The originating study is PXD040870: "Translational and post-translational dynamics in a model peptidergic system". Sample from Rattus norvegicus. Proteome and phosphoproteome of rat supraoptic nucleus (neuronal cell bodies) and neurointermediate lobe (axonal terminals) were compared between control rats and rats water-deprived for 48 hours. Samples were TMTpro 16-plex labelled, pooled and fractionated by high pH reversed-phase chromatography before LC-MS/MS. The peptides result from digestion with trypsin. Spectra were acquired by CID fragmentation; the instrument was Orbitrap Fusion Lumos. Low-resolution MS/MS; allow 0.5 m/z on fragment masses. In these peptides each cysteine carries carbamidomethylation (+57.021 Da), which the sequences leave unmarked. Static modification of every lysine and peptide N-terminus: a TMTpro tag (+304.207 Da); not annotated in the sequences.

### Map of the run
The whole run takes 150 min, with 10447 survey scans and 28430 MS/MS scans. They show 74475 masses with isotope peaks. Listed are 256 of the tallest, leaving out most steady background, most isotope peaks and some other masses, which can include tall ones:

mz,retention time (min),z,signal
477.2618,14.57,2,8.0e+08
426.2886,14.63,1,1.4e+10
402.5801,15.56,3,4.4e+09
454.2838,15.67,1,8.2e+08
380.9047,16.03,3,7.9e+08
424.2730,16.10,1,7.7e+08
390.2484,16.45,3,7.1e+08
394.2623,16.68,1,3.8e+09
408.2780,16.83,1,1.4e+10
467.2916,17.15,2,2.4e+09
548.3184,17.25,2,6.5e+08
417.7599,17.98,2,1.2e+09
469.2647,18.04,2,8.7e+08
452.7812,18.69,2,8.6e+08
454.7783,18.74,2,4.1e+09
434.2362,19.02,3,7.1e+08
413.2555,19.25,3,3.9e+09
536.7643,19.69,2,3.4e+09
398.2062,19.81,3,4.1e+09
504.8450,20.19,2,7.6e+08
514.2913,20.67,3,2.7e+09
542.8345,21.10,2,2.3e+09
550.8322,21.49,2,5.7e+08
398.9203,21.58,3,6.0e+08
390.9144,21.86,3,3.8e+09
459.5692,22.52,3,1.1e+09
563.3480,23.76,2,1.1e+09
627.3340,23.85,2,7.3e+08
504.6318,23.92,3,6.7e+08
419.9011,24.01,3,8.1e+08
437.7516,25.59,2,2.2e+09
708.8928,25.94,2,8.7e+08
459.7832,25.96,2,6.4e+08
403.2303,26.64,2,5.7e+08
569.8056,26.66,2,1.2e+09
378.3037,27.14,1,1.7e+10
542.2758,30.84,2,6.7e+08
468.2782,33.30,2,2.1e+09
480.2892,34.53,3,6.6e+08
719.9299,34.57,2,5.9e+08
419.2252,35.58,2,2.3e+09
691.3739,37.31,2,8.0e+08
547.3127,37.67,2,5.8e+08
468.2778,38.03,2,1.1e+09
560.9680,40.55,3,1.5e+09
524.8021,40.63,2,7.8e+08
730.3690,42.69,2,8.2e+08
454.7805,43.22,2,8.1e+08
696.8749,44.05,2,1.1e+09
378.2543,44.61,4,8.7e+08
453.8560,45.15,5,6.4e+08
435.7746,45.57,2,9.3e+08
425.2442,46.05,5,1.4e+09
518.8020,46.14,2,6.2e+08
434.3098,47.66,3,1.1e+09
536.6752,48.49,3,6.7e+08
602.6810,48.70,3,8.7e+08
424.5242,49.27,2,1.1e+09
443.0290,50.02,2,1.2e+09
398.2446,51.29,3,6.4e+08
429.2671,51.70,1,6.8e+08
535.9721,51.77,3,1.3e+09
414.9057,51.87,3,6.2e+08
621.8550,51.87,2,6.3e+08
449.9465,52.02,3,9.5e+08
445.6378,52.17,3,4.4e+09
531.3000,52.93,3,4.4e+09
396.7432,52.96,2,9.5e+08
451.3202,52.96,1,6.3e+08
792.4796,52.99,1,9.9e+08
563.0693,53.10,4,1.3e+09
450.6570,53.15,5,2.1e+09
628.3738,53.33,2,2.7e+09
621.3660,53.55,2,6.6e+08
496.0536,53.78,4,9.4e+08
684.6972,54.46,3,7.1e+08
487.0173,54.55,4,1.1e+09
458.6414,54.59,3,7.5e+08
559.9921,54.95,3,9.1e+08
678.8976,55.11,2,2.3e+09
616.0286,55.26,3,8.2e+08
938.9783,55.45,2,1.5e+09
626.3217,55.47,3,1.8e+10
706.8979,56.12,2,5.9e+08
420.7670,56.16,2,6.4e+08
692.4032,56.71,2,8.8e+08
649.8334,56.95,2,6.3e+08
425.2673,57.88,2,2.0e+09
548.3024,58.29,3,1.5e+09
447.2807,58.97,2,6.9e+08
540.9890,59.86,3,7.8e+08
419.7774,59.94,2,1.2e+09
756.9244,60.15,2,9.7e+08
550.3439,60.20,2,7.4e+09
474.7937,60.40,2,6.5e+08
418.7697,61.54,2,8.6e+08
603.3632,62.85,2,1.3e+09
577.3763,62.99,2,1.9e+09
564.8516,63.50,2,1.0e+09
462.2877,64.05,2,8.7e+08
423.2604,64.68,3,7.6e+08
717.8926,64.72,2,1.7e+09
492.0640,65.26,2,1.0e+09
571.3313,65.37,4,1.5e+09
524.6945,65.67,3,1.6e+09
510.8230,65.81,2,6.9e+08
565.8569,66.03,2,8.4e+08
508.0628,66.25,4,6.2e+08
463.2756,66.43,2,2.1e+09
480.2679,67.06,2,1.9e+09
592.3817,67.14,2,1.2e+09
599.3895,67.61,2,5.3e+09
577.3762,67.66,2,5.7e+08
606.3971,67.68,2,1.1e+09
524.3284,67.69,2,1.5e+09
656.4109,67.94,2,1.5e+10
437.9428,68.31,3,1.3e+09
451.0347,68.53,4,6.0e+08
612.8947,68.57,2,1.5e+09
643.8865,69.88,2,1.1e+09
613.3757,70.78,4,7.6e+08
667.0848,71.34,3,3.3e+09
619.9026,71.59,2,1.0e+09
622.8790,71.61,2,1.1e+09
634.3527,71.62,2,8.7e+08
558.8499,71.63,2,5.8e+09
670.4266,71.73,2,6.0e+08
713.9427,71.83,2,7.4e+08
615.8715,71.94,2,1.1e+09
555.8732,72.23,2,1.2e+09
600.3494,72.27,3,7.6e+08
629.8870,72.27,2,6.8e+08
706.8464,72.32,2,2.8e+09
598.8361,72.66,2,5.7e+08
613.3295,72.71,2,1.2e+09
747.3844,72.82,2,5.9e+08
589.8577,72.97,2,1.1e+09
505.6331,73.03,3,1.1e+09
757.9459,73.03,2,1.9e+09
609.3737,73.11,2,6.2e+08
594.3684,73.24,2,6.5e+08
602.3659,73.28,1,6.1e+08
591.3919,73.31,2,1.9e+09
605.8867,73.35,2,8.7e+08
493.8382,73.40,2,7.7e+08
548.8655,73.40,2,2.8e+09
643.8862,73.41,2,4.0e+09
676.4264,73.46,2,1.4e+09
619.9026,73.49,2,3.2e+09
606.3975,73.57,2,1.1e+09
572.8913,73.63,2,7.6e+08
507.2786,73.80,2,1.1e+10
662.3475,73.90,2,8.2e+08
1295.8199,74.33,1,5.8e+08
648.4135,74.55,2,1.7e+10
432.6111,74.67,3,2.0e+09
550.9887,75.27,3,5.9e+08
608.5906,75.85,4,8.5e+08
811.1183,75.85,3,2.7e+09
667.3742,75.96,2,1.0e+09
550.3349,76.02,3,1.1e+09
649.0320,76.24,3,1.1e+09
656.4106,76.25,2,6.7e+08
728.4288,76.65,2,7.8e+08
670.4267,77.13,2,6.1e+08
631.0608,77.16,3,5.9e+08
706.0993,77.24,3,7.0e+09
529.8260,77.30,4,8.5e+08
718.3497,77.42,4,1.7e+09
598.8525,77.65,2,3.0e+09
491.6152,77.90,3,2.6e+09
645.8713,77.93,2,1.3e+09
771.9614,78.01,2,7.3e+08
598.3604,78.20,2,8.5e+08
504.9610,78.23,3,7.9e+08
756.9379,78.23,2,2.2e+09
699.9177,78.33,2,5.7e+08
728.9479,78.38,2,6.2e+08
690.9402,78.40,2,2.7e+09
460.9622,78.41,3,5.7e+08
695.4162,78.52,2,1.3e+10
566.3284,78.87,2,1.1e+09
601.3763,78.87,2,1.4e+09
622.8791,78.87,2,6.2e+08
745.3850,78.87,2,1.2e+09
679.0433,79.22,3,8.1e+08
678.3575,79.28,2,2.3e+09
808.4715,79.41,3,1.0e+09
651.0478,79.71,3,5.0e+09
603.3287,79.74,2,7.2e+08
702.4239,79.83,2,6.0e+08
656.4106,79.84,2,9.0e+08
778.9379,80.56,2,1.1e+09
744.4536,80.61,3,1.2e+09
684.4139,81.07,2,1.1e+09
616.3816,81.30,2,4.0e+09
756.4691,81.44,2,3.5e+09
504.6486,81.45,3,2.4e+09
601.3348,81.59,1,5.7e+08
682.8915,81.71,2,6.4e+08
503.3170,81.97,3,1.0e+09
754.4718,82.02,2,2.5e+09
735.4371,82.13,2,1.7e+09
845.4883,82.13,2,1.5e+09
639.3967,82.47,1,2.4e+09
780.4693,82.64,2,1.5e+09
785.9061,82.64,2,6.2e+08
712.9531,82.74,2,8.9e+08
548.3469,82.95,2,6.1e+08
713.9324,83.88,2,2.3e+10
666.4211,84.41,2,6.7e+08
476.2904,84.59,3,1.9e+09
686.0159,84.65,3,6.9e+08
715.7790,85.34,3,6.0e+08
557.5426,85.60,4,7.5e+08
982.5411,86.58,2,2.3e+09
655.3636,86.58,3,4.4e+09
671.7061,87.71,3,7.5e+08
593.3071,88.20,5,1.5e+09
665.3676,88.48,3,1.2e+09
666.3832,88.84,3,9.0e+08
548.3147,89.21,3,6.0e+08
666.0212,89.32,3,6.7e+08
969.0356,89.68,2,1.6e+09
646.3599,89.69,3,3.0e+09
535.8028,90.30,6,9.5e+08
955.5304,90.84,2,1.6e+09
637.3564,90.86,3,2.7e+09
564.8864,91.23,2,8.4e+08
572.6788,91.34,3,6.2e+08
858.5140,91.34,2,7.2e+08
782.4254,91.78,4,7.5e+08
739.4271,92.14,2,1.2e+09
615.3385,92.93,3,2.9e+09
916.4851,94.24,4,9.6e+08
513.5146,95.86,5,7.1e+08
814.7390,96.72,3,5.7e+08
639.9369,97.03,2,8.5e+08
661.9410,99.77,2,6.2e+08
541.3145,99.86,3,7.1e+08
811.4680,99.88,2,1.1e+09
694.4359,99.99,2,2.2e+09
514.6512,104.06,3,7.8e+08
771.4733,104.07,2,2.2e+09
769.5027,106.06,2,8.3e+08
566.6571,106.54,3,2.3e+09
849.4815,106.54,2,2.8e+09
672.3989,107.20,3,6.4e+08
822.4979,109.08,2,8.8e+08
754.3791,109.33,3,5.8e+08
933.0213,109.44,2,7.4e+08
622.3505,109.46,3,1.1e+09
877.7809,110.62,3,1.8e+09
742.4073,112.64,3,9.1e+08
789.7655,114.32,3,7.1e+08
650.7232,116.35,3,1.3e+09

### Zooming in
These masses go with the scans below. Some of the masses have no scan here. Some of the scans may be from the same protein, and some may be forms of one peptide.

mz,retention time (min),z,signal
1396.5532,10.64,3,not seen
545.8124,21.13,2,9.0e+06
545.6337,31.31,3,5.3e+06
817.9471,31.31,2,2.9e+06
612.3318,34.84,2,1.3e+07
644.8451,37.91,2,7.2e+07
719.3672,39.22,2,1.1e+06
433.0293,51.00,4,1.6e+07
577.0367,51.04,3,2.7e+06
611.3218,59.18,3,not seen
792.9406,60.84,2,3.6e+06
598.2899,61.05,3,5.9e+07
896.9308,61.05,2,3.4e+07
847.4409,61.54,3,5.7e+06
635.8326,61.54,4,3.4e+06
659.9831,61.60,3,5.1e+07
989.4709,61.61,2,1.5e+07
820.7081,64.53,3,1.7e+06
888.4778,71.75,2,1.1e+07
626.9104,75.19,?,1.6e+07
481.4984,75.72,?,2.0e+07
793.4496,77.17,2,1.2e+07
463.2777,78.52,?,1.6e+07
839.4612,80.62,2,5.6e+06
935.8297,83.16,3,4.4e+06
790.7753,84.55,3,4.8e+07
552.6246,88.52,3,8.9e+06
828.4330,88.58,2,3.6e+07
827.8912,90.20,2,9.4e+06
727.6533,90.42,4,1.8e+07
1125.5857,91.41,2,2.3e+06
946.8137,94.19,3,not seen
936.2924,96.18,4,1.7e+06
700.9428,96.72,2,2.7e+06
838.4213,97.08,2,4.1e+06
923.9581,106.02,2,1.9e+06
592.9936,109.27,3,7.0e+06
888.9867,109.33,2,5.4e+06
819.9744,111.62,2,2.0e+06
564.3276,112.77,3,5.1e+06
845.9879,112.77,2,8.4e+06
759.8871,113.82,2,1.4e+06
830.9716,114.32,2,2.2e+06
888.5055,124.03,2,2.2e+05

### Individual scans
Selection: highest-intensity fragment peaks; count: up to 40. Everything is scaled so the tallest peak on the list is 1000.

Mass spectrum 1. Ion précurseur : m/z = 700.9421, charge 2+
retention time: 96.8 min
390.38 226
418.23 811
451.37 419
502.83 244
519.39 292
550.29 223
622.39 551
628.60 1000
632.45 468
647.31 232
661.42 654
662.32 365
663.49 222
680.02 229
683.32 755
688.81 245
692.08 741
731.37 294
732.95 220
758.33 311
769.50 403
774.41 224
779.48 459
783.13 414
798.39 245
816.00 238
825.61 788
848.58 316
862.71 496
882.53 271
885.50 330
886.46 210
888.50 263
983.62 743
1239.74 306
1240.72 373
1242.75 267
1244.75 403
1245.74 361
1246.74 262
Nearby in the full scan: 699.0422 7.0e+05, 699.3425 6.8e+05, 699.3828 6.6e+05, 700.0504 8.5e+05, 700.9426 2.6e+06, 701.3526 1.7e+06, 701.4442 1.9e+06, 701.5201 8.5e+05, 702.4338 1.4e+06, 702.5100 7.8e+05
Matched peaks: y1 (451.37) | y3 (622.39) | y4 (769.50) | y5 (882.53) | y6 (983.62) | b1 (418.23) | b2 (519.39) | b3 (632.45) | b4 (779.48) | a1 (390.38) | p-18(2+) (692.08)
Peptide: LTLFGNK
Reliability: 0.99
Source protein: Leucine-rich repeats and immunoglobulin-like domains 1 (Lrig1, M0RB60)

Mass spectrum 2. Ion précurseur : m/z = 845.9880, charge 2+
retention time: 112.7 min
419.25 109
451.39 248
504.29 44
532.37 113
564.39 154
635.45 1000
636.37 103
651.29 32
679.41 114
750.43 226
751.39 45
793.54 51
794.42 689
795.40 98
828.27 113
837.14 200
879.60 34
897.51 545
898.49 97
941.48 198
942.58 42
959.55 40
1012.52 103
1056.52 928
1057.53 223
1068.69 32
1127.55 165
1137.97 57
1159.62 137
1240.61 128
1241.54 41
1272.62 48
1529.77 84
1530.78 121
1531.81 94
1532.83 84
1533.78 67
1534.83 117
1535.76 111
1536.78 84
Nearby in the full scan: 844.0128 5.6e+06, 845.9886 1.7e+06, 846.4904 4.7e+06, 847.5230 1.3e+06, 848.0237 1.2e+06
Matched peaks: y1 (451.39) | y2 (564.39) | y7 (1159.62) | y8 (1272.62) | b1 (419.25) | b2 (532.37) | b7 (1127.55) | b8 (1240.61) | a2 (504.29) | a3 (651.29) | a4 (750.43) | a5 (897.51) | b3 or y3 (679.41) | y6 or b6 (1012.52) | p-18(2+) (837.14) | b8 M+1 (1241.54)
Peptide: NIFVM(ox)SDIK
Reliability: 0.98
Source protein: Cilia and flagella associated protein 54 (Cfap54, A0A8I5ZKH9)

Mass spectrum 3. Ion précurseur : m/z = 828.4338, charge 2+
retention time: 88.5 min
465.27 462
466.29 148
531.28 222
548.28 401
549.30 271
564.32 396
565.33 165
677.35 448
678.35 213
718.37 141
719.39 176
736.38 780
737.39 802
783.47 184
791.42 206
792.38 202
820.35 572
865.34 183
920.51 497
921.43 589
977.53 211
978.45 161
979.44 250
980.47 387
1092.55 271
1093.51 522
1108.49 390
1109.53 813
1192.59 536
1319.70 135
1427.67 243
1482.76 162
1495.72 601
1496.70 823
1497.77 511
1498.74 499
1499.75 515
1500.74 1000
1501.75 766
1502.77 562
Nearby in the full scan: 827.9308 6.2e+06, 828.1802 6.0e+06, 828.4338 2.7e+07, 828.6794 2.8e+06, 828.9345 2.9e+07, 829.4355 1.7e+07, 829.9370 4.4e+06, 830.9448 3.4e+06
Matched peaks: y4 (548.28) | y6 (736.38) | y7 (865.34) | y8 (979.44) | y9 (1092.55) | b1 (465.27) | b2 (564.32) | b3 (677.35) | b4 (791.42) | b5 (920.51) | b6 (977.53) | b7 (1108.49) | y4-17 (531.28) | y6-18 (718.37) | y6-17 (719.39) | b1 M+1 (466.29) | b2 M+1 (565.33) | b3 M+1 (678.35) | b6 M+1 (978.45)
Peptide: CVLNEGMPIYR
Reliability: 0.99
Source protein: DnaJ homolog subfamily A member 1 (Dnaja1, P63036)

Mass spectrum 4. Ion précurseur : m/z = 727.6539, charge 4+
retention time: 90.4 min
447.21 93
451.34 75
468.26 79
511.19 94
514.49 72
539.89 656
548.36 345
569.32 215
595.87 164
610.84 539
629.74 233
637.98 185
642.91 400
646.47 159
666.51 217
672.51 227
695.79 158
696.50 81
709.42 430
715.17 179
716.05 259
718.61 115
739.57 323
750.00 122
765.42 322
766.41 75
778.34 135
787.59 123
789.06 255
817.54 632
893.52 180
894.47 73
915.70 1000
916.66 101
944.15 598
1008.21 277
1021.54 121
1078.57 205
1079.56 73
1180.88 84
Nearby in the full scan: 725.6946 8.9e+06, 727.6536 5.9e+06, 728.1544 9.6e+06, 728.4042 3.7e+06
Matched peaks: y1 (451.34) | y2 (548.36) | y7(2+) (514.49) | y8(2+) (595.87) | y9(2+) (646.47) | y10(2+) (695.79) | y11(2+) (739.57) | y12(2+) (789.06) | y13(2+) (817.54) | y15(2+) (915.70) | y15(3+) (610.84) | y16(2+) (944.15) | y16(3+) (629.74) | y17(2+) (1008.21) | y17(3+) (672.51) | b1 (468.26) | b2 (569.32) | b4 (765.42) | b5 (893.52) | b5(2+) (447.21) | b6 (1021.54) | b7 (1078.57) | b11(2+) (716.05) | b20(2+) (1180.88) | b4 M+1 (766.41) | b5 M+1 (894.47) | b7 M+1 (1079.56)
Peptide: YTPVQQGPVGVSVTYGGDHIPK
Reliability: 0.99
Source protein: Filamin A (Flna, A0A8I5ZV49)

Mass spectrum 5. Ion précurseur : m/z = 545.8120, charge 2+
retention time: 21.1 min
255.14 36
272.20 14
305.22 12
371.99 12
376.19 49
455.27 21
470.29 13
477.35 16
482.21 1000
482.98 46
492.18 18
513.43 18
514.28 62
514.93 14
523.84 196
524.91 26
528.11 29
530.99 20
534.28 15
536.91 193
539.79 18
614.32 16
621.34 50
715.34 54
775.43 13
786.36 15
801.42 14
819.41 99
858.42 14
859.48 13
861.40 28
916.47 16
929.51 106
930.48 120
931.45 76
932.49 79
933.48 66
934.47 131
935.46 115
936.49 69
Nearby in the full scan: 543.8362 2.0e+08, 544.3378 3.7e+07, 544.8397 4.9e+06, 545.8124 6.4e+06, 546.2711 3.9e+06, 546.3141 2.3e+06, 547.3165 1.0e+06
Matched peaks: y7 (715.34) | b1 (376.19) | b4 (621.34) | b6 (819.41) | y2-17 (255.14) | p-18(2+) (536.91)
Peptide: ATGSPTPR
Reliability: 0.99
Source protein: Leucine-rich repeats and immunoglobulin-like domains 1 (Lrig1, M0RB60)

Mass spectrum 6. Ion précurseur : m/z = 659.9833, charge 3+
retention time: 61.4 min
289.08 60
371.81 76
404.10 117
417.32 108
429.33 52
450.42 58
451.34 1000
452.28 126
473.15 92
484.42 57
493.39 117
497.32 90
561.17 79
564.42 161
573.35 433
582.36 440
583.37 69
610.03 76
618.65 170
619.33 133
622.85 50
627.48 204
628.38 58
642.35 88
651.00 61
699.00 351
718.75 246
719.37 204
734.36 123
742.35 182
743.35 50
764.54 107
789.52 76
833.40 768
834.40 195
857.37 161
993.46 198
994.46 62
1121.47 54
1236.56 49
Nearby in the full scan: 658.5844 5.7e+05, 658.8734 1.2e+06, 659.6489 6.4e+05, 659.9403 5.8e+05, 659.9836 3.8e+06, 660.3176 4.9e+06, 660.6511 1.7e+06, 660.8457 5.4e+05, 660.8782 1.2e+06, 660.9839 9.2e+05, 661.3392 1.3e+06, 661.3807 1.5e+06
Matched peaks: y1 (451.34) | y2 (582.36) | y3 (742.35) | y3(2+) (371.81) | y4 (857.37) | y4(2+) (429.33) | y5(2+) (493.39) | y6(2+) (573.35) | y7(2+) (622.85) | b3 (619.33) | b4 (734.36) | b5 (833.40) | b5(2+) (417.32) | b6 (993.46) | b6(2+) (497.32) | b7 (1121.47) | b7(2+) (561.17) | b8 (1236.56) | b8(2+) (618.65) | b9(2+) (699.00) | b10(2+) (764.54) | y5-18(2+) (484.42) | y6-18(2+) or y2-18 (564.42) | y1 M+1 (452.28) | y2 M+1 (583.37) | y3 M+1 (743.35) | b5 M+1 (834.40) | b6 M+1 (994.46)
Peptide: ANEDVCQDCMK
Reliability: 0.99
Source protein: Prosaposin (Psap, P10960)

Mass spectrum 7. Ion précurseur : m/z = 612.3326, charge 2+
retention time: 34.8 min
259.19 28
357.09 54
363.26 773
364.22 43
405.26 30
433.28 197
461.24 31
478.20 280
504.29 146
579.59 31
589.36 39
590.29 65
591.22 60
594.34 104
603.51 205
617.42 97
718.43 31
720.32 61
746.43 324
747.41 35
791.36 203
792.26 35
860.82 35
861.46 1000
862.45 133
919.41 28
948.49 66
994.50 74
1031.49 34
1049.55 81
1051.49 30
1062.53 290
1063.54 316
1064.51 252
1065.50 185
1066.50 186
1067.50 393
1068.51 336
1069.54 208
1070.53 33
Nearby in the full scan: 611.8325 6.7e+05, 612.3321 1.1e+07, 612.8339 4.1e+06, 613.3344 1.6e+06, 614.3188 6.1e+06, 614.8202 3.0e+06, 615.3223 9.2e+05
Matched peaks: y3 (363.26) | y4 (478.20) | y6 (720.32) | y7 (791.36) | b1 (433.28) | b2 (504.29) | b3 (617.42) | b4 (746.43) | b5 (861.46) | b6 (948.49) | b7 (1049.55) | y2-17 (259.19) | y4-17 (461.24) | y5-17 (590.29) | b7-18 (1031.49) | a1 (405.26) | a3 (589.36) | a4 (718.43) | p-18(2+) (603.51) | y3 M+1 (364.22) | b4 M+1 (747.41) | y7 M+1 (792.26) | b5 M+1 (862.45)
Peptide: QALEDSTR
Reliability: 0.99
Source protein: Calmin (Clmn, A0A8I5ZQ75)

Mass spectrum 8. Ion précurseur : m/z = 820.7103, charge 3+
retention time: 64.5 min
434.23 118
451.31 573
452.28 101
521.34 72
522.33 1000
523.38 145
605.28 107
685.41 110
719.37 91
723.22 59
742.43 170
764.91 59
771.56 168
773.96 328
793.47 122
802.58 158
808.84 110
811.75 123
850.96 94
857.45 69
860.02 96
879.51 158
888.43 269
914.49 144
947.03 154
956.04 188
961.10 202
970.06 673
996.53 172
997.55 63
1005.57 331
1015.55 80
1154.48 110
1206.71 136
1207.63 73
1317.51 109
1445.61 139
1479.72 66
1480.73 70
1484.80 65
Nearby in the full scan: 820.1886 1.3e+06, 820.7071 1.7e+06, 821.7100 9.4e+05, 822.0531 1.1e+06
Matched peaks: y1 (451.31) | y2 (522.33) | y3 (685.41) | y4 (742.43) | y5 (857.45) | y6 (914.49) | y7 (1015.55) | b3 (605.28) | b4 (719.37) | b7 (1154.48) | b8 (1317.51) | b9 (1445.61) | b9(2+) (723.22) | b10(2+) (773.96) | b11(2+) (802.58) | b12(2+) (860.02) | b13(2+) (888.43) | b14(2+) (970.06) | b15(2+) (1005.57) | y1-17 (434.23) | b10-18(2+) (764.91) | b11-18(2+) (793.47) | b12-18(2+) (850.96) | b14-18(2+) (961.10) | b15-18(2+) (996.53) | b13-18(2+) or b5 (879.51) | y1 M+1 (452.28) | y2 M+1 (523.38)
Peptide: NDANCDCYQTGDGYAK
Reliability: 0.99
Source protein: Teneurin transmembrane protein 3 (Tenm3, A0ABK0M886)

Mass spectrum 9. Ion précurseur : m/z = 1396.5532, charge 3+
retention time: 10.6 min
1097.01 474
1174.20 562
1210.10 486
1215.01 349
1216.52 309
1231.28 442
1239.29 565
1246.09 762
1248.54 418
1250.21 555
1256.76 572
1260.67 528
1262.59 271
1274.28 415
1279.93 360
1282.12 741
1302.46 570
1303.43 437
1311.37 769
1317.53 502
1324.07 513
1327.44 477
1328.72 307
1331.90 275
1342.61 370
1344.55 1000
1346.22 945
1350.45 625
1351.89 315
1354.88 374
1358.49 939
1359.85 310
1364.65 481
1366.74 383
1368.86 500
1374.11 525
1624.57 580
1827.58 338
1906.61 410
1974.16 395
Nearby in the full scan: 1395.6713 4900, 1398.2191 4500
Matched peaks: none made
Peptide: not identified

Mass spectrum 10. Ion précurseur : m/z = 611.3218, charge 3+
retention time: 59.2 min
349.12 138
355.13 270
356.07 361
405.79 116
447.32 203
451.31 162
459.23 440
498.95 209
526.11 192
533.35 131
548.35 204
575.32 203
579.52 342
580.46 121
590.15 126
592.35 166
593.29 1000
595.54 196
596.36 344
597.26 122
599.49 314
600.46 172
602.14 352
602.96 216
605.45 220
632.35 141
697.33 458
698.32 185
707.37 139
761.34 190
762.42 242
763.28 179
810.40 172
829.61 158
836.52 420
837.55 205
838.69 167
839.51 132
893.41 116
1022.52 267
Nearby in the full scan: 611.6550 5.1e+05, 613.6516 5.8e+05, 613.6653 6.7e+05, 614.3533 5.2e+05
Matched peaks: y4 (459.23) | y5 (596.36) | y6 (697.33) | y7 (810.40) | y7(2+) (405.79) | y9(2+) (498.95) | b2 (533.35) | b4 (707.37) | b5 (836.52) | b6 (893.41) | b7 (1022.52) | b13(2+) (829.61) | a3 (592.35) | p-18(3+) (605.45) | y5 M+1 (597.26) | y6 M+1 (698.32) | b5 M+1 (837.55)
Peptide: VESSEGEITHGLNR
Reliability: 0.99
Source protein: SR-related CTD-associated factor 11 (Scaf11, A0A8I6GKB6)

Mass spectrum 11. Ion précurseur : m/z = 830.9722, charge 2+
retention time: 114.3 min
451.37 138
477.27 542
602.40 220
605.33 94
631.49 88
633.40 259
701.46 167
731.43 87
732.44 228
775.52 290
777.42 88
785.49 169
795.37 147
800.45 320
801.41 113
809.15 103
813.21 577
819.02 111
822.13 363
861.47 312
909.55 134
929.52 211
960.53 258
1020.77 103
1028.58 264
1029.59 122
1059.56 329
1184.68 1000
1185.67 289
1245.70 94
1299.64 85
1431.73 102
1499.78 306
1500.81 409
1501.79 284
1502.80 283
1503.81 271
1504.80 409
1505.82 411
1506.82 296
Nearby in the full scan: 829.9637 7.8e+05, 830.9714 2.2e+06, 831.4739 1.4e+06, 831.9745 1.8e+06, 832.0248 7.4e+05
Matched peaks: y5 (602.40) | y6 (701.46) | y7 (800.45) | y8 (929.52) | y9 (1028.58) | y11 (1184.68) | y12 (1299.64) | b2 (477.27) | b4 (633.40) | b5 (732.44) | b6 (861.47) | b7 (960.53) | b8 (1059.56) | b9 (1245.70) | a4 (605.33) | p-18(2+) (822.13) | y7 M+1 (801.41) | y9 M+1 (1029.59) | y11 M+1 (1185.67)
Peptide: GDGVVEVVWAGLR
Reliability: 0.99
Source protein: RCG51505, isoform CRA_a (Palm3, A6IYB5)

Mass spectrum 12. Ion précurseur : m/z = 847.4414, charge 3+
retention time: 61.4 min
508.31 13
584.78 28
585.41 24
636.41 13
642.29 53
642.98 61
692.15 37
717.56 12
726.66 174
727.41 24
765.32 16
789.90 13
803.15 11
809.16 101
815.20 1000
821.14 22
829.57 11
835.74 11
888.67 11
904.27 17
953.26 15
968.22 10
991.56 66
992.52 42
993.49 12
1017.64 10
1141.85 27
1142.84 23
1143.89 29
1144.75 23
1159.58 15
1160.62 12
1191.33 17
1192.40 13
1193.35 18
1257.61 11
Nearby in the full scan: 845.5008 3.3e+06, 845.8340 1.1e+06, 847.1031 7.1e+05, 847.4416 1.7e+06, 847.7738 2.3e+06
Matched peaks: y6 (991.56) | b6(2+) (584.78) | b7(2+) (642.29) | b8(2+) (692.15) | y8-98 (1159.58) | b9-98(2+) (726.66) | p-98(3+) (815.20) | y6 M+1 (992.52) | y8-98 M+1 (1160.62)
Peptide: TSGAKDDVS(ph)PEEQGK
Reliability: 0.98
Source protein: RCG51505, isoform CRA_a (Palm3, A6IYB5)

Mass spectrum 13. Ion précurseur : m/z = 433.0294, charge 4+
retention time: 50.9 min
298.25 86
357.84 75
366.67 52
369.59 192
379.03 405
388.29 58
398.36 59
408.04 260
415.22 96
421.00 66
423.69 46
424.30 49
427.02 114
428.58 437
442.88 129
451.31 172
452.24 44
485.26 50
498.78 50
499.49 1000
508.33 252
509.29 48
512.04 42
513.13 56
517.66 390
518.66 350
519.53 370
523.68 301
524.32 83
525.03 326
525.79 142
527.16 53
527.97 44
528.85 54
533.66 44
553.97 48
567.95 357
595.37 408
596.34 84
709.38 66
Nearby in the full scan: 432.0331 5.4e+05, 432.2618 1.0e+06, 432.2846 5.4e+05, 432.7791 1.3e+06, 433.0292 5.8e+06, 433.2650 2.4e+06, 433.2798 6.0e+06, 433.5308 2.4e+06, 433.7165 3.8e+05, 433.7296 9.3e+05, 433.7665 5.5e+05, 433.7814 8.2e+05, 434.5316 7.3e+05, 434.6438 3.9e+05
Matched peaks: y1 (451.31) | y2 (508.33) | y3 (595.37) | y3(2+) (298.25) | y4(2+) (366.67) | b1(2+) (369.59) | b2(2+) (442.88) | b3(2+) (499.49) | b4(2+) (567.95) | b4(3+) (379.03) | b5(3+) (408.04) | b6(3+) (427.02) | p-18(4+) (428.58) | y1 M+1 (452.24) | y2 M+1 (509.29) | y3 M+1 (596.34)
Peptide: KFLHSGK
Reliability: 0.99
Source protein: Intersectin-1 (Itsn1, Q9WVE9)

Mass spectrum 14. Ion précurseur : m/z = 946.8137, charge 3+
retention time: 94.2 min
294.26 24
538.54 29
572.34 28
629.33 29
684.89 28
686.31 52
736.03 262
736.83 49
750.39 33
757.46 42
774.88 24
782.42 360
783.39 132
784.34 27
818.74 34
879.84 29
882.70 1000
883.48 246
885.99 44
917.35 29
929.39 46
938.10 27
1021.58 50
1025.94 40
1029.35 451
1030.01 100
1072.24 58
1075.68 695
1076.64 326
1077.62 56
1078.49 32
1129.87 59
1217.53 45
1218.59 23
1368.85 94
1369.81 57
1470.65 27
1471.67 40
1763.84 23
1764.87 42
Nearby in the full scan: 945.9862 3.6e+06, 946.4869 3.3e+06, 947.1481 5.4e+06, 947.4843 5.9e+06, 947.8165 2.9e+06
Matched peaks: y6 (572.34) | y7 (629.33) | y8 (686.31) | y9 (757.46) | y13 (1217.53) | y16 (1470.65) | y16(2+) (736.03) | y19 (1763.84) | y19(2+) (882.70) | y22(2+) (1029.35) | b5 (782.42) | b8 (1075.68) | b11 (1368.85) | b11(2+) (684.89) | b5 M+1 (783.39) | b8 M+1 (1076.64) | y13 M+1 (1218.59) | b11 M+1 (1369.81)
Peptide: GPPPEPPVPPVPGVSEDEAGGPGGADR
Reliability: 0.90
Source protein: Adhesion G protein-coupled receptor L1 (Adgrl1, O88917)

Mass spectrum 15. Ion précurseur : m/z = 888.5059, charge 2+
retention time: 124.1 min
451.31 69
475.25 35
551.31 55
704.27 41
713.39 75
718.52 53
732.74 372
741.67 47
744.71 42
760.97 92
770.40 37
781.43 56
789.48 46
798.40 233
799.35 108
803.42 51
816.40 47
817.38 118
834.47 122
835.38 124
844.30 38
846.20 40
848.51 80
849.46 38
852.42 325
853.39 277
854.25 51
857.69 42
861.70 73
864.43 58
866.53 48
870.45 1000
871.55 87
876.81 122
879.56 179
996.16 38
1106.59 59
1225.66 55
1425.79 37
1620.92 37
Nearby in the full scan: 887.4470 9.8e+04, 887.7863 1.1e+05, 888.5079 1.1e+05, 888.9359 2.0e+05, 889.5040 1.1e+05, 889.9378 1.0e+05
Matched peaks: y7 (870.45) | y11 (1225.66) | b2 (551.31) | y7-18 (852.42) | p-18(2+) (879.56) | y7 M+1 (871.55)
Peptide: MDQGIGLVLQELR
Reliability: 0.40
Other contenders: VATAAAGLAVEREGR at M+1 - 0.25
Another sequence also explains some of the peaks.
Source protein: N-sulfoglucosamine sulfohydrolase (Sgsh, A0A8I5ZZ84), if the peptide is right

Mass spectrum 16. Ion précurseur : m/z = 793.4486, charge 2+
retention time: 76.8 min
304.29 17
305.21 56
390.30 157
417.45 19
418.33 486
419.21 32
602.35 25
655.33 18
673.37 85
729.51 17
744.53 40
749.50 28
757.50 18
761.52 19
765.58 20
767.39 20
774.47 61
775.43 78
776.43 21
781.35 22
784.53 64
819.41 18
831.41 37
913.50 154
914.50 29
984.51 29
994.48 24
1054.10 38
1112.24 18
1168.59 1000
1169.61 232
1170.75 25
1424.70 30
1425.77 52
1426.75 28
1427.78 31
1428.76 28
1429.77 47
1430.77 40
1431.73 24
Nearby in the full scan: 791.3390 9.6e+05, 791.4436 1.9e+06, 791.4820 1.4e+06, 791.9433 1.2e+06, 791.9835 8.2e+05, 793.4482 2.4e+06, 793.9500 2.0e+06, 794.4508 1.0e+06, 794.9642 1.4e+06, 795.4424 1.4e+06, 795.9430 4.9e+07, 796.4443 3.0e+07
Matched peaks: y9 (913.50) | y10 (984.51) | y12 (1168.59) | b1 (418.33) | b3 (602.35) | b4 (673.37) | a1 (390.30) | p-18(2+) (784.53) | b1 M+1 (419.21) | y9 M+1 (914.50) | y12 M+1 (1169.61)
Peptide: IPSAPPAGLSSER
Reliability: 0.90
Source protein: SMCR8-C9orf72 complex subunit (Smcr8, D3ZJR6)

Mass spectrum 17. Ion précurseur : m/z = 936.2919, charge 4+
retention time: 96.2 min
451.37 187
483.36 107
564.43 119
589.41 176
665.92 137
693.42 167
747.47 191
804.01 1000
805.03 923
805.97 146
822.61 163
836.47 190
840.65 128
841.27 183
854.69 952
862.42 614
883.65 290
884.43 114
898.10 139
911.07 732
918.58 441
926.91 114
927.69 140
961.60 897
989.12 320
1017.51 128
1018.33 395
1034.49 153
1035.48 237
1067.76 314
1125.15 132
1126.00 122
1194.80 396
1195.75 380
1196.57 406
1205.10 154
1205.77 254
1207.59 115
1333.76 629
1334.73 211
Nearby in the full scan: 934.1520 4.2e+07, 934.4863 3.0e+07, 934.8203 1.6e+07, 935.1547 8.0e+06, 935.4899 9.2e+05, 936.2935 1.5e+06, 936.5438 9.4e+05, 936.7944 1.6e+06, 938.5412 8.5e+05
Matched peaks: y1 (451.37) | y2 (564.43) | y3 (693.42) | y4 (822.61) | y9 (1333.76) | y10(2+) (883.65) | y12(2+) (961.60) | y13(2+) (1018.33) | y14(2+) (1067.76) | y15(2+) (1125.15) | y19(3+) (926.91) | b3(2+) (483.36) | b6(2+) (665.92) | b7(2+) (747.47) | b9(2+) (854.69) | b10(2+) (911.07) | b12(2+) (989.12) | b13(2+) (1205.10) | b13(3+) (804.01) | b16(3+) (898.10) | b19(3+) (1017.51) | b2 or b14(3+) (836.47) | y9 M+1 (1334.73)
Peptide: VKETTYYDVLGVKPNATQEELK
Reliability: 0.99
Source protein: DnaJ homolog subfamily A member 1 (Dnaja1, P63036)

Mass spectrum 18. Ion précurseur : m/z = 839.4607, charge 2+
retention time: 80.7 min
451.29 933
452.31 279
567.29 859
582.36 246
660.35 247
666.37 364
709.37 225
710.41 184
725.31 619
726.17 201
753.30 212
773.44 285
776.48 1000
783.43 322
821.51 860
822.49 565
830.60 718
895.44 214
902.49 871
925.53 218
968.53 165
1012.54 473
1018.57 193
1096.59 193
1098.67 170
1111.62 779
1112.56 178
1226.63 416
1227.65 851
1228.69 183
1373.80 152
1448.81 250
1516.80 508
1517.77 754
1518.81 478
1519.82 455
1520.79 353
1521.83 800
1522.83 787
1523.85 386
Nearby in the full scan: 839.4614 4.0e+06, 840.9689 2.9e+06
Matched peaks: y1 (451.29) | y2 (582.36) | y3 (710.41) | y5 (925.53) | y6 (1012.54) | y7 (1111.62) | y8 (1226.63) | b1 (452.31) | b2 (567.29) | b3 (666.37) | b4 (753.30) | b6 (968.53) | b7 (1096.59) | b8 (1227.65) | p-18(2+) (830.60) | y7 M+1 (1112.56) | b8 M+1 (1228.69)
Peptide: FDVSSQQMK
Reliability: 0.99
Source protein: BBSome complex member BBS5 (Bbs5, A0ABK0L514)

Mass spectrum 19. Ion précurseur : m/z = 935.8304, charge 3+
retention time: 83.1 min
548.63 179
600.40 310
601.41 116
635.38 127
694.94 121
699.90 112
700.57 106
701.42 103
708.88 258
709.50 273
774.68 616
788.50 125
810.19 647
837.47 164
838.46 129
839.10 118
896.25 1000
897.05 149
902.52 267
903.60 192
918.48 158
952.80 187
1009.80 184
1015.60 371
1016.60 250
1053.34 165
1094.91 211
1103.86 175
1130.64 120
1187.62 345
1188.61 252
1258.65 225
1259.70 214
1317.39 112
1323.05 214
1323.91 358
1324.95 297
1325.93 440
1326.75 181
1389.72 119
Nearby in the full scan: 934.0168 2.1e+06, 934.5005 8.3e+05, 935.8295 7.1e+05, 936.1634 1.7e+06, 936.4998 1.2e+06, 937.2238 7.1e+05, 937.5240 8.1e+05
Matched peaks: y5 (600.40) | y6 (701.42) | y7 (788.50) | y8 (902.52) | y9 (1015.60) | y10 (1130.64) | y11 (1187.62) | y12 (1258.65) | y13 (1389.72) | b4(2+) (548.63) | b6(2+) (635.38) | b7(2+) (708.88) | b8(2+) (774.68) | b9(2+) (810.19) | b11(2+) (896.25) | b12(2+) (952.80) | b13(2+) (1009.80) | b14(2+) (1053.34) | b15(2+) (1103.86) | y5 M+1 (601.41) | y8 M+1 (903.60) | y9 M+1 (1016.60) | y11 M+1 (1188.61) | y12 M+1 (1259.70)
Peptide: KQTESSFMAGDINSTPTLNR
Reliability: 0.99
Source protein: Adhesion G protein-coupled receptor L1 (Adgrl1, O88917)

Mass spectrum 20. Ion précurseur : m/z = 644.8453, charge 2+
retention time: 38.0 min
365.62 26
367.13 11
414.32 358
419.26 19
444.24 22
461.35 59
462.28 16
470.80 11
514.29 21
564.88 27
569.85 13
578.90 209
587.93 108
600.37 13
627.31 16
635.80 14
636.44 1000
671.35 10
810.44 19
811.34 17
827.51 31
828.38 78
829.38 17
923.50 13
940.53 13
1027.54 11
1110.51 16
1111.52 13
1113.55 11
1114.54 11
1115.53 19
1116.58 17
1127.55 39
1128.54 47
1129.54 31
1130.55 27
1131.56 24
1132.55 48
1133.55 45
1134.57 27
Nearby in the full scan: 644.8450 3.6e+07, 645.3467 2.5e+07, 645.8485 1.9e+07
Matched peaks: y8 (828.38) | b1 (461.35) | b5 (827.51) | b5(2+) (414.32) | b7(2+) (514.29) | b8(2+) (578.90) | y4-18 (444.24) | y8 M+1 (829.38)
Peptide: RPPGDISEN
Reliability: 0.98
Source protein: Transcription factor A, mitochondrial (Tfam, Q91ZW1)

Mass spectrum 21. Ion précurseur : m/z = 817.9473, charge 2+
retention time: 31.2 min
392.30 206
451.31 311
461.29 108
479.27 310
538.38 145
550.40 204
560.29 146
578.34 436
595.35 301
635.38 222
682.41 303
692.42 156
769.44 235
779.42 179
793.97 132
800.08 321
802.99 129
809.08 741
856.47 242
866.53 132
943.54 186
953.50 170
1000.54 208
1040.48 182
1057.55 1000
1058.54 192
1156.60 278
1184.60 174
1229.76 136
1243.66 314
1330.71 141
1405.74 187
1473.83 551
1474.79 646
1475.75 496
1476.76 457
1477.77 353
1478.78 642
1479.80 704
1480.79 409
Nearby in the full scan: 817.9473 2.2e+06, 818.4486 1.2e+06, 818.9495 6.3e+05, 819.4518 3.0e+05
Matched peaks: y2 (538.38) | y3 (595.35) | y4 (682.41) | y5 (769.44) | y6 (856.47) | y7 (943.54) | y8 (1000.54) | y9 (1057.55) | y10 (1156.60) | y11 (1243.66) | b1 (392.30) | b2 (479.27) | b3 (578.34) | b4 (635.38) | b5 (692.42) | b6 (779.42) | b7 (866.53) | b8 (953.50) | b9 (1040.48) | b11 (1184.60) | b2-18 (461.29) | b3-18 (560.29) | a3 (550.40) | y1 or a2 (451.31) | p-18(2+) (809.08) | y9 M+1 (1058.54)
Peptide: SSVGGSSSSGSK
Reliability: 0.99
Source protein: RALY RNA binding protein-like (Ralyl, D3ZW44)

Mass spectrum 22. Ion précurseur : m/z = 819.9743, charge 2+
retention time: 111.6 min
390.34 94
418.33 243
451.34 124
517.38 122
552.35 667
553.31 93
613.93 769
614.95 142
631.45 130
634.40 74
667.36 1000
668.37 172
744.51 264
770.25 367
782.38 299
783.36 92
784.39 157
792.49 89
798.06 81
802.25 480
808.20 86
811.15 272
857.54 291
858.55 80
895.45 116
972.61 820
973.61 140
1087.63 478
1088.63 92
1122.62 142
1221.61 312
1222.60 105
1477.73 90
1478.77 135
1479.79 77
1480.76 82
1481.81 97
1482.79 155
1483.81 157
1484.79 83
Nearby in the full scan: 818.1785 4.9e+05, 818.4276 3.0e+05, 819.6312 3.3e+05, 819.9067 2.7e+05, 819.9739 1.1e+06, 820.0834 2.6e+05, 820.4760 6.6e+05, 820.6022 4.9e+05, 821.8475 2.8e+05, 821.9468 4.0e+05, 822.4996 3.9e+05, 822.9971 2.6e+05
Matched peaks: y4 (552.35) | y5 (667.36) | y6 (782.38) | y7 (895.45) | y9 (1122.62) | y10 (1221.61) | b1 (418.33) | b2 (517.38) | b3 (631.45) | b4 (744.51) | b5 (857.54) | b6 (972.61) | b7 (1087.63) | a1 (390.34) | p-18(2+) (811.15) | y4 M+1 (553.31) | y5 M+1 (668.37) | y6 M+1 (783.36) | b5 M+1 (858.55) | b6 M+1 (973.61) | b7 M+1 (1088.63) | y10 M+1 (1222.60)
Peptide: IVNLLN(deam)DLYTR
Reliability: 0.99
Source protein: Guanylate cyclase soluble subunit beta-1 (Gucy1b1, P20595)

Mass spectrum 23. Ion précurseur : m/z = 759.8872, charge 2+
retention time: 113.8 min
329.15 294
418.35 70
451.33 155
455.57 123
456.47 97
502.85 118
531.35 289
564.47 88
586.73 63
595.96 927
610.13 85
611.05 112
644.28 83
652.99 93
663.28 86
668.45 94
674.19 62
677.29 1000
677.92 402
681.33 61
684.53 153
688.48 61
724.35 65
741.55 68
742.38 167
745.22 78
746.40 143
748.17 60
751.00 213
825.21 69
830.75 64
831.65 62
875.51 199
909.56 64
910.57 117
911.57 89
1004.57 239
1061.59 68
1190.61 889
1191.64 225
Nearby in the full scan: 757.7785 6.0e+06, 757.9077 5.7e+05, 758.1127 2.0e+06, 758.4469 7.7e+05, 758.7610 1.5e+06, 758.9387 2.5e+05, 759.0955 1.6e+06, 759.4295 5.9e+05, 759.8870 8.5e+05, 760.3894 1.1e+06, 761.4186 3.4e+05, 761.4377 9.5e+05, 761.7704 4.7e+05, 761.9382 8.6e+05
Matched peaks: y2 (329.15) | y5 (644.28) | b1 (418.35) | b2 (531.35) | b4 (746.40) | b5 (875.51) | b6 (1004.57) | b7 (1061.59) | b8 (1190.61) | p-18(2+) (751.00) | b8 M+1 (1191.64)
Peptide: LLSQEEGEYF
Reliability: 0.99
Source protein: Protein kinase C beta type (Prkcb, P68403)

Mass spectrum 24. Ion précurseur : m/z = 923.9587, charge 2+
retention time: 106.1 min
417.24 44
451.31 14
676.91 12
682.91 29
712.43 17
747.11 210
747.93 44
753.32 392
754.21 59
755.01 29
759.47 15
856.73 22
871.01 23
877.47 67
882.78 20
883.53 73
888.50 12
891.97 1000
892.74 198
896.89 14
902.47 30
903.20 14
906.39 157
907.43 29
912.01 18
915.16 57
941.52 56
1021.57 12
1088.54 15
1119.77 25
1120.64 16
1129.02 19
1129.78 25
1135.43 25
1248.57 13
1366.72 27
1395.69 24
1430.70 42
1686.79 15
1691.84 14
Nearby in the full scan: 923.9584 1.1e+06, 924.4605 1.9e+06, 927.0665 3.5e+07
Matched peaks: y3 (417.24) | y7 (906.39) | y9 (1135.43) | y11 (1395.69) | b3 (712.43) | b5 (941.52) | b6 (1088.54) | b9 (1430.70) | p-18(2+) (915.16) | y7 M+1 (907.43)
Peptide: M(ox)FLNDFLNDQNR
Reliability: 0.90
Source protein: Hydroxymethylglutaryl-CoA synthase, cytoplasmic (Hmgcs1, P17425)

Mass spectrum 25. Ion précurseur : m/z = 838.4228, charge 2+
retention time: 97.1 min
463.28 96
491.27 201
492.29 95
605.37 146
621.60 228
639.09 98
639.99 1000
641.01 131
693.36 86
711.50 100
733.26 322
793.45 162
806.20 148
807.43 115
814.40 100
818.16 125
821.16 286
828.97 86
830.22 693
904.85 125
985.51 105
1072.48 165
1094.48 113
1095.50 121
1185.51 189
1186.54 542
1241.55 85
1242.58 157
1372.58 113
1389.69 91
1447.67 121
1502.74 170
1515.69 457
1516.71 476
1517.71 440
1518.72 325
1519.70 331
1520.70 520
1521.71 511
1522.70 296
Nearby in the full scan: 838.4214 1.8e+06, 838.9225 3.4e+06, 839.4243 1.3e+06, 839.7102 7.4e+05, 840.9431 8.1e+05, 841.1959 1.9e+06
Matched peaks: y9 (1185.51) | b1 (491.27) | b2 (605.37) | b4 (806.20) | b6 (1094.48) | b7 (1241.55) | y5-17 (693.36) | a1 (463.28) | p-17(2+) (830.22)
Peptide: WNSNCQFFIR
Reliability: 0.99
Source protein: Intersectin-1 (Itsn1, Q9WVE9)

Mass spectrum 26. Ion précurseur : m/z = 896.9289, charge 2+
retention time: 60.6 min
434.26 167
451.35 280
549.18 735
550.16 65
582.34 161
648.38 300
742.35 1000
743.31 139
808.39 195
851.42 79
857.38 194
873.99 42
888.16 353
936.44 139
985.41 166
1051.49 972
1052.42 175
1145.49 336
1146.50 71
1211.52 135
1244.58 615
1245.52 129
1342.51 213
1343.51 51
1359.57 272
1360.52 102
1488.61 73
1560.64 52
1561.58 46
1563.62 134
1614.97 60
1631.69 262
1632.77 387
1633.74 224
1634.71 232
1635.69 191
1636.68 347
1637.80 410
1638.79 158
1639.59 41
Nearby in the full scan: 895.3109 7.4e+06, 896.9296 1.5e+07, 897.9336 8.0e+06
Relative to scan 6, the neutral mass is about 185.08 Da lighter. The peaks in common include that scan's y1, y2, y3 and y4. Moved by the same mass: scan 6's b3 to 434.26 (b1 here), b4 to 549.18 (b2 here), b5 to 648.38 (b3 here), b6 to 808.39 (b4 here), b7 to 936.44 (b5 here).
Matched peaks: y1 (451.35) | y2 (582.34) | y3 (742.35) | y4 (857.38) | y5 (985.41) | y6 (1145.49) | y7 (1244.58) | y8 (1359.57) | b1 (434.26) | b2 (549.18) | b3 (648.38) | b4 (808.39) | b5 (936.44) | b6 (1051.49) | b7 (1211.52) | b8 (1342.51) | p-18(2+) (888.16) | b2 M+1 (550.16) | y3 M+1 (743.31) | b6 M+1 (1052.42) | y6 M+1 (1146.50) | y7 M+1 (1245.52) | b8 M+1 (1343.51) | y8 M+1 (1360.52)
Peptide: EDVCQDCMK
Reliability: 0.99
Source protein: Prosaposin (Psap, P10960)

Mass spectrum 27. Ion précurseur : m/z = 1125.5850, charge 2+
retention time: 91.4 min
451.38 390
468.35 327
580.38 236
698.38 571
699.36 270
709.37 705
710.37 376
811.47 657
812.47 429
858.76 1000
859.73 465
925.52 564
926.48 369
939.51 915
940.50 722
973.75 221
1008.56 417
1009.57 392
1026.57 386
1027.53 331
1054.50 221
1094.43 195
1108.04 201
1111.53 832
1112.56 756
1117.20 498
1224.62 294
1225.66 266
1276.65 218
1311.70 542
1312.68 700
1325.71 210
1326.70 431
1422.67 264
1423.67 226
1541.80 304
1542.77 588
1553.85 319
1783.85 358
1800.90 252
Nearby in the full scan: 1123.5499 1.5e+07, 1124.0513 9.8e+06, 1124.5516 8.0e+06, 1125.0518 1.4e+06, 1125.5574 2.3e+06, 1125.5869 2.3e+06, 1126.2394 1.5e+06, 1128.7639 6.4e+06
Matched peaks: y1 (451.38) | y2 (580.38) | y3 (709.37) | y5 (925.52) | y6 (1054.50) | y7 (1111.53) | y8 (1224.62) | y9 (1311.70) | b1 (468.35) | b3 (698.38) | b4 (811.47) | b5 (939.51) | b6 (1026.57) | b9 (1325.71) | b11 (1541.80) | y10-17 (1422.67) | b6-18 (1008.56) | b3 M+1 (699.36) | y3 M+1 (710.37) | b4 M+1 (812.47) | y5 M+1 (926.48) | y8 M+1 (1225.66) | y10-17 M+1 (1423.67)
Peptide: YTELQSLGETDEEK
Reliability: 0.99
Source protein: Small ribosomal subunit protein mS23 (Mrps23, D3ZIN7)

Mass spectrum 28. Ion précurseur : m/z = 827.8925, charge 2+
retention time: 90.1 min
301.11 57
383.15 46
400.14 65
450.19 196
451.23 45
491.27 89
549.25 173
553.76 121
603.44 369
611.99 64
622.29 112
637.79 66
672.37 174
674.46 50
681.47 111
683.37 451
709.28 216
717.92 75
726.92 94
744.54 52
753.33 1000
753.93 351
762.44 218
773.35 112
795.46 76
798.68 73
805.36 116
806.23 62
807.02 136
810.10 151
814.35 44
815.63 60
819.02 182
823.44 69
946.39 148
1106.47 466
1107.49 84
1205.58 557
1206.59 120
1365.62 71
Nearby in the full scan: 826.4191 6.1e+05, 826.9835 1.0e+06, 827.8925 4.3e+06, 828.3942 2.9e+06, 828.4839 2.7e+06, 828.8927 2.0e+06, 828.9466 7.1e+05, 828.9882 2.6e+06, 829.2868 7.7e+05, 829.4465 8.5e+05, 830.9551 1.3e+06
Matched peaks: y4 (450.19) | y5 (549.25) | y9 (946.39) | b2 (491.27) | b3 (622.29) | b4 (709.28) | b5 (823.44) | b8 (1106.47) | b9 (1205.58) | b10 (1365.62) | y8-18 (814.35) | b5-18 (805.36) | a4 (681.47) | a5 (795.46) | p-18(2+) (819.02) | y4 M+1 (451.23) | b8 M+1 (1107.49) | b9 M+1 (1206.59)
Peptide: GEMSNPGEVCSAL
Reliability: 0.99
Source protein: Prosaposin (Psap, P10960)

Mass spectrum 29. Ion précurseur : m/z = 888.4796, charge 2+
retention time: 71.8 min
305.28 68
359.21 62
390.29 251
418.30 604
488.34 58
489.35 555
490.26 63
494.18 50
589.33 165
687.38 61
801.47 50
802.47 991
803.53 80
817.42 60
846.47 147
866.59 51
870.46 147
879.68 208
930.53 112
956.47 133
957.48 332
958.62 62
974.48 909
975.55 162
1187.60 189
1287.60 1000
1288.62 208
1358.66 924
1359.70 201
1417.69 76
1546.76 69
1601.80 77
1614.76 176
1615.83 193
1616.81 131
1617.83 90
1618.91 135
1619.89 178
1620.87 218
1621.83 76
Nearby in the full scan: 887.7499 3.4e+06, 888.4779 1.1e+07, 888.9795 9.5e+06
Matched peaks: y3 (359.21) | y4 (488.34) | y5 (589.33) | y8 (846.47) | y9 (974.48) | y12 (1287.60) | y13 (1358.66) | b1 (418.30) | b2 (489.35) | b4 (687.38) | b5 (802.47) | b6 (930.53) | b9 (1187.60) | b11 (1417.69) | b13 (1601.80) | y9-18 (956.47) | y9-17 (957.48) | a1 (390.29) | p-18(2+) (879.68) | b2 M+1 (490.26) | b5 M+1 (803.53) | y9-17 M+1 (958.62) | y9 M+1 (975.55) | y13 M+1 (1359.70)
Peptide: IAPTDQGAETEALR
Reliability: 0.99
Source protein: 55 kDa erythrocyte membrane protein (Mpp1, Q6F6B2)

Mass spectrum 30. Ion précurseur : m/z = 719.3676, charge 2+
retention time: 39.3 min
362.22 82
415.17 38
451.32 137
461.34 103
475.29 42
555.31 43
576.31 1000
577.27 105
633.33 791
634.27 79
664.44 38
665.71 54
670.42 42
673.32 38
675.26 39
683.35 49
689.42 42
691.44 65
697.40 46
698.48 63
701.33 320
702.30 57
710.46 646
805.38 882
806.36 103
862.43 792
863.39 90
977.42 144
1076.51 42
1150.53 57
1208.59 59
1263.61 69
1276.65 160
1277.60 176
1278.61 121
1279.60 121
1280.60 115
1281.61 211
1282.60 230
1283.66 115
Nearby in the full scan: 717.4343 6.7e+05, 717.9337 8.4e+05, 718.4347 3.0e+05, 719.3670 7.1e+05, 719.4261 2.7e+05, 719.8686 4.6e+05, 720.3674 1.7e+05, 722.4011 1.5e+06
Matched peaks: y6 (576.31) | y7 (691.44) | y9 (805.38) | y11 (977.42) | y12 (1076.51) | b1 (362.22) | b2 (461.34) | b4 (633.33) | b7 (862.43) | b11 (1150.53) | b12 (1263.61) | y4-17 (415.17) | p-18(2+) (710.46) | y6 M+1 (577.27) | b4 M+1 (634.27) | y9 M+1 (806.36) | b7 M+1 (863.39)
Peptide: GVGDGGDSGSGLR
Reliability: 0.99
Source protein: 55 kDa erythrocyte membrane protein (Mpp1, Q6F6B2)

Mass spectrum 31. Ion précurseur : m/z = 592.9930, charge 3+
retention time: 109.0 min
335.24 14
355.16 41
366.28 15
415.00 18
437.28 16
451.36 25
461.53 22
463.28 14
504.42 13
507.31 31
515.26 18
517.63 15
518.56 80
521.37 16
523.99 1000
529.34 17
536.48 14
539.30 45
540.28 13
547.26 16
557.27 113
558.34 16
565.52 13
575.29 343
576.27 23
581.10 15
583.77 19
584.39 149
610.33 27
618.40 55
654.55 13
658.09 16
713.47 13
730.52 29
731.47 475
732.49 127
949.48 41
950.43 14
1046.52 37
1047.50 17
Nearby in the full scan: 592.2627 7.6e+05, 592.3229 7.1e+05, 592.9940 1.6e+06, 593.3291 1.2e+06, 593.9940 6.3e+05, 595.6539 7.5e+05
Matched peaks: y4 (610.33) | y7 (949.48) | y8 (1046.52) | y8(2+) (523.99) | b3 (618.40) | b4 (731.47) | b8(2+) (584.39) | b8-18(2+) (575.29) | b4 M+1 (732.49) | y7 M+1 (950.43) | y8 M+1 (1047.50)
Peptide: IEALPPELFQCR
Reliability: 0.99
Source protein: Volume-regulated anion channel subunit LRRC8A (Lrrc8a, Q4V8I7)

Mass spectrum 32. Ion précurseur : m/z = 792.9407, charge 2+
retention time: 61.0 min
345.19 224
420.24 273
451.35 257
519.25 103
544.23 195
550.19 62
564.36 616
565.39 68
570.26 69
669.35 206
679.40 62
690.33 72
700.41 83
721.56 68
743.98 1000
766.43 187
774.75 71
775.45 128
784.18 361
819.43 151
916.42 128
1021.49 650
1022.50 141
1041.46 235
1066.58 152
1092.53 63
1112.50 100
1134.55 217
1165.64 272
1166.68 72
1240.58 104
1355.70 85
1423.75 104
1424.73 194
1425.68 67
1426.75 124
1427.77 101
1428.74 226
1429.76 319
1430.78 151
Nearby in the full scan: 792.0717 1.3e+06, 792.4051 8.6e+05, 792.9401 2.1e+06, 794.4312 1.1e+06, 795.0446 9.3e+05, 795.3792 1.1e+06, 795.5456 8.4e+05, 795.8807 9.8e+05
Matched peaks: y1 (451.35) | y2 (564.36) | y3 (679.40) | y4 (766.43) | y7 (1066.58) | y8 (1165.64) | b1 (420.24) | b2 (519.25) | b4 (690.33) | b5 (819.43) | b7 (1021.49) | b8 (1134.55) | p-18(2+) (784.18) | y2 M+1 (565.39) | b7 M+1 (1022.50) | y8 M+1 (1166.68)
Peptide: DVGNESDIK
Reliability: 0.99
Source protein: Ribonuclease L (2',5'-oligoisoadenylate synthetase-dependent) (Rnasel, A6ICV9)

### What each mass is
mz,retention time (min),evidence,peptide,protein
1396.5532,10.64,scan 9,unknown,-
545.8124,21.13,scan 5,ATGSPTPR,Lrig1
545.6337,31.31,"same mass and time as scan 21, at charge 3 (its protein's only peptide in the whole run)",SSVGGSSSSGSK,Ralyl (rests on one peptide)
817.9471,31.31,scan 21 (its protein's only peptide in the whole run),SSVGGSSSSGSK,Ralyl (rests on one peptide)
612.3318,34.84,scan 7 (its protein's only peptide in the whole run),QALEDSTR,Clmn (rests on one peptide)
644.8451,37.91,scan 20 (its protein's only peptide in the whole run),RPPGDISEN,Tfam (rests on one peptide)
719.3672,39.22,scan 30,GVGDGGDSGSGLR,Mpp1
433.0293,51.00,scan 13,KFLHSGK,Itsn1
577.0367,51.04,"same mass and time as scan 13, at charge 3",KFLHSGK,Itsn1
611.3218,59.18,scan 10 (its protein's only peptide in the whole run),VESSEGEITHGLNR,Scaf11 (rests on one peptide)
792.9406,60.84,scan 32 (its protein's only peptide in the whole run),DVGNESDIK,Rnasel (rests on one peptide)
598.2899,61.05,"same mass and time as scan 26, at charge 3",EDVCQDCMK,Psap
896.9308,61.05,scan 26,EDVCQDCMK,Psap
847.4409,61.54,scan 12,TSGAKDDVS(ph)PEEQGK,Palm3
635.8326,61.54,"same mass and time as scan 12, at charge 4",TSGAKDDVS(ph)PEEQGK,Palm3
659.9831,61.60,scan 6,ANEDVCQDCMK,Psap
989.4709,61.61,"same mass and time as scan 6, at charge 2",ANEDVCQDCMK,Psap
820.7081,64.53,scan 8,NDANCDCYQTGDGYAK,Tenm3
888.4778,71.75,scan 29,IAPTDQGAETEALR,Mpp1
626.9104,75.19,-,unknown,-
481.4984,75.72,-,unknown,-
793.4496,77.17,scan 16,IPSAPPAGLSSER,Smcr8
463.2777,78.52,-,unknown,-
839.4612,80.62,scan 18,FDVSSQQMK,Bbs5
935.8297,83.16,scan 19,KQTESSFMAGDINSTPTLNR,Adgrl1
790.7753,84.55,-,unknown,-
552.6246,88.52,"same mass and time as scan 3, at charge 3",CVLNEGMPIYR,Dnaja1
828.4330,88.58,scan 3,CVLNEGMPIYR,Dnaja1
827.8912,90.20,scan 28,GEMSNPGEVCSAL,Psap
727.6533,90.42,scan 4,YTPVQQGPVGVSVTYGGDHIPK,Flna
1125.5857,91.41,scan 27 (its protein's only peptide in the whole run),YTELQSLGETDEEK,Mrps23 (rests on one peptide)
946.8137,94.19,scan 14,GPPPEPPVPPVPGVSEDEAGGPGGADR,Adgrl1
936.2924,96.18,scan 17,VKETTYYDVLGVKPNATQEELK,Dnaja1
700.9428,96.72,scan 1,LTLFGNK,Lrig1
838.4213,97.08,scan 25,WNSNCQFFIR,Itsn1
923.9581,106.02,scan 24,M(ox)FLNDFLNDQNR,Hmgcs1
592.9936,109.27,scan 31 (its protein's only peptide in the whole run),IEALPPELFQCR,Lrrc8a (rests on one peptide)
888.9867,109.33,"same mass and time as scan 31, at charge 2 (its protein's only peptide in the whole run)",IEALPPELFQCR,Lrrc8a (rests on one peptide)
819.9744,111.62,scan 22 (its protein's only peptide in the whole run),IVNLLN(deam)DLYTR,Gucy1b1 (rests on one peptide)
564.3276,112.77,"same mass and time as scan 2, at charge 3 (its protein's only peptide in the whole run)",NIFVM(ox)SDIK,Cfap54 (rests on one peptide)
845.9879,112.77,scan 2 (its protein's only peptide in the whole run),NIFVM(ox)SDIK,Cfap54 (rests on one peptide)
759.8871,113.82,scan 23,LLSQEEGEYF,Prkcb
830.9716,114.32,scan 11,GDGVVEVVWAGLR,Palm3
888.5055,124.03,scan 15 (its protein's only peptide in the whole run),MDQGIGLVLQELR (only a guess),"Sgsh, if the peptide is right (rests on one peptide)"

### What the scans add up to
- Scans 1 and 5: 2 peptides of Leucine-rich repeats and immunoglobulin-like domains 1 (Lrig1, M0RB60). These scans cover residues 392-398 and 721-728 of its 1096 residues.
- Scans 3 and 17: 2 peptides of DnaJ homolog subfamily A member 1 (Dnaja1, P63036). These scans cover residues 2-23 and 302-312 of its 397 residues.
- Scans 6, 26 and 28: 3 peptides of Prosaposin (Psap, P10960). These scans cover residues 123-135 and 192-202 of its 554 residues.
- Scans 11 and 12: 2 peptides of RCG51505, isoform CRA_a (Palm3, A6IYB5). These scans cover residues 224-236 and 592-606 of its 733 residues.
- Scans 13 and 25: 2 peptides of Intersectin-1 (Itsn1, Q9WVE9). These scans cover residues 1454-1460 and 1635-1644 of its 1713 residues.
- Scans 14 and 19: 2 peptides of Adhesion G protein-coupled receptor L1 (Adgrl1, O88917). These scans cover residues 1202-1221 and 1345-1371 of its 1515 residues.
- Scans 29 and 30: 2 peptides of 55 kDa erythrocyte membrane protein (Mpp1, Q6F6B2). These scans cover residues 8-20 and 401-414 of its 467 residues.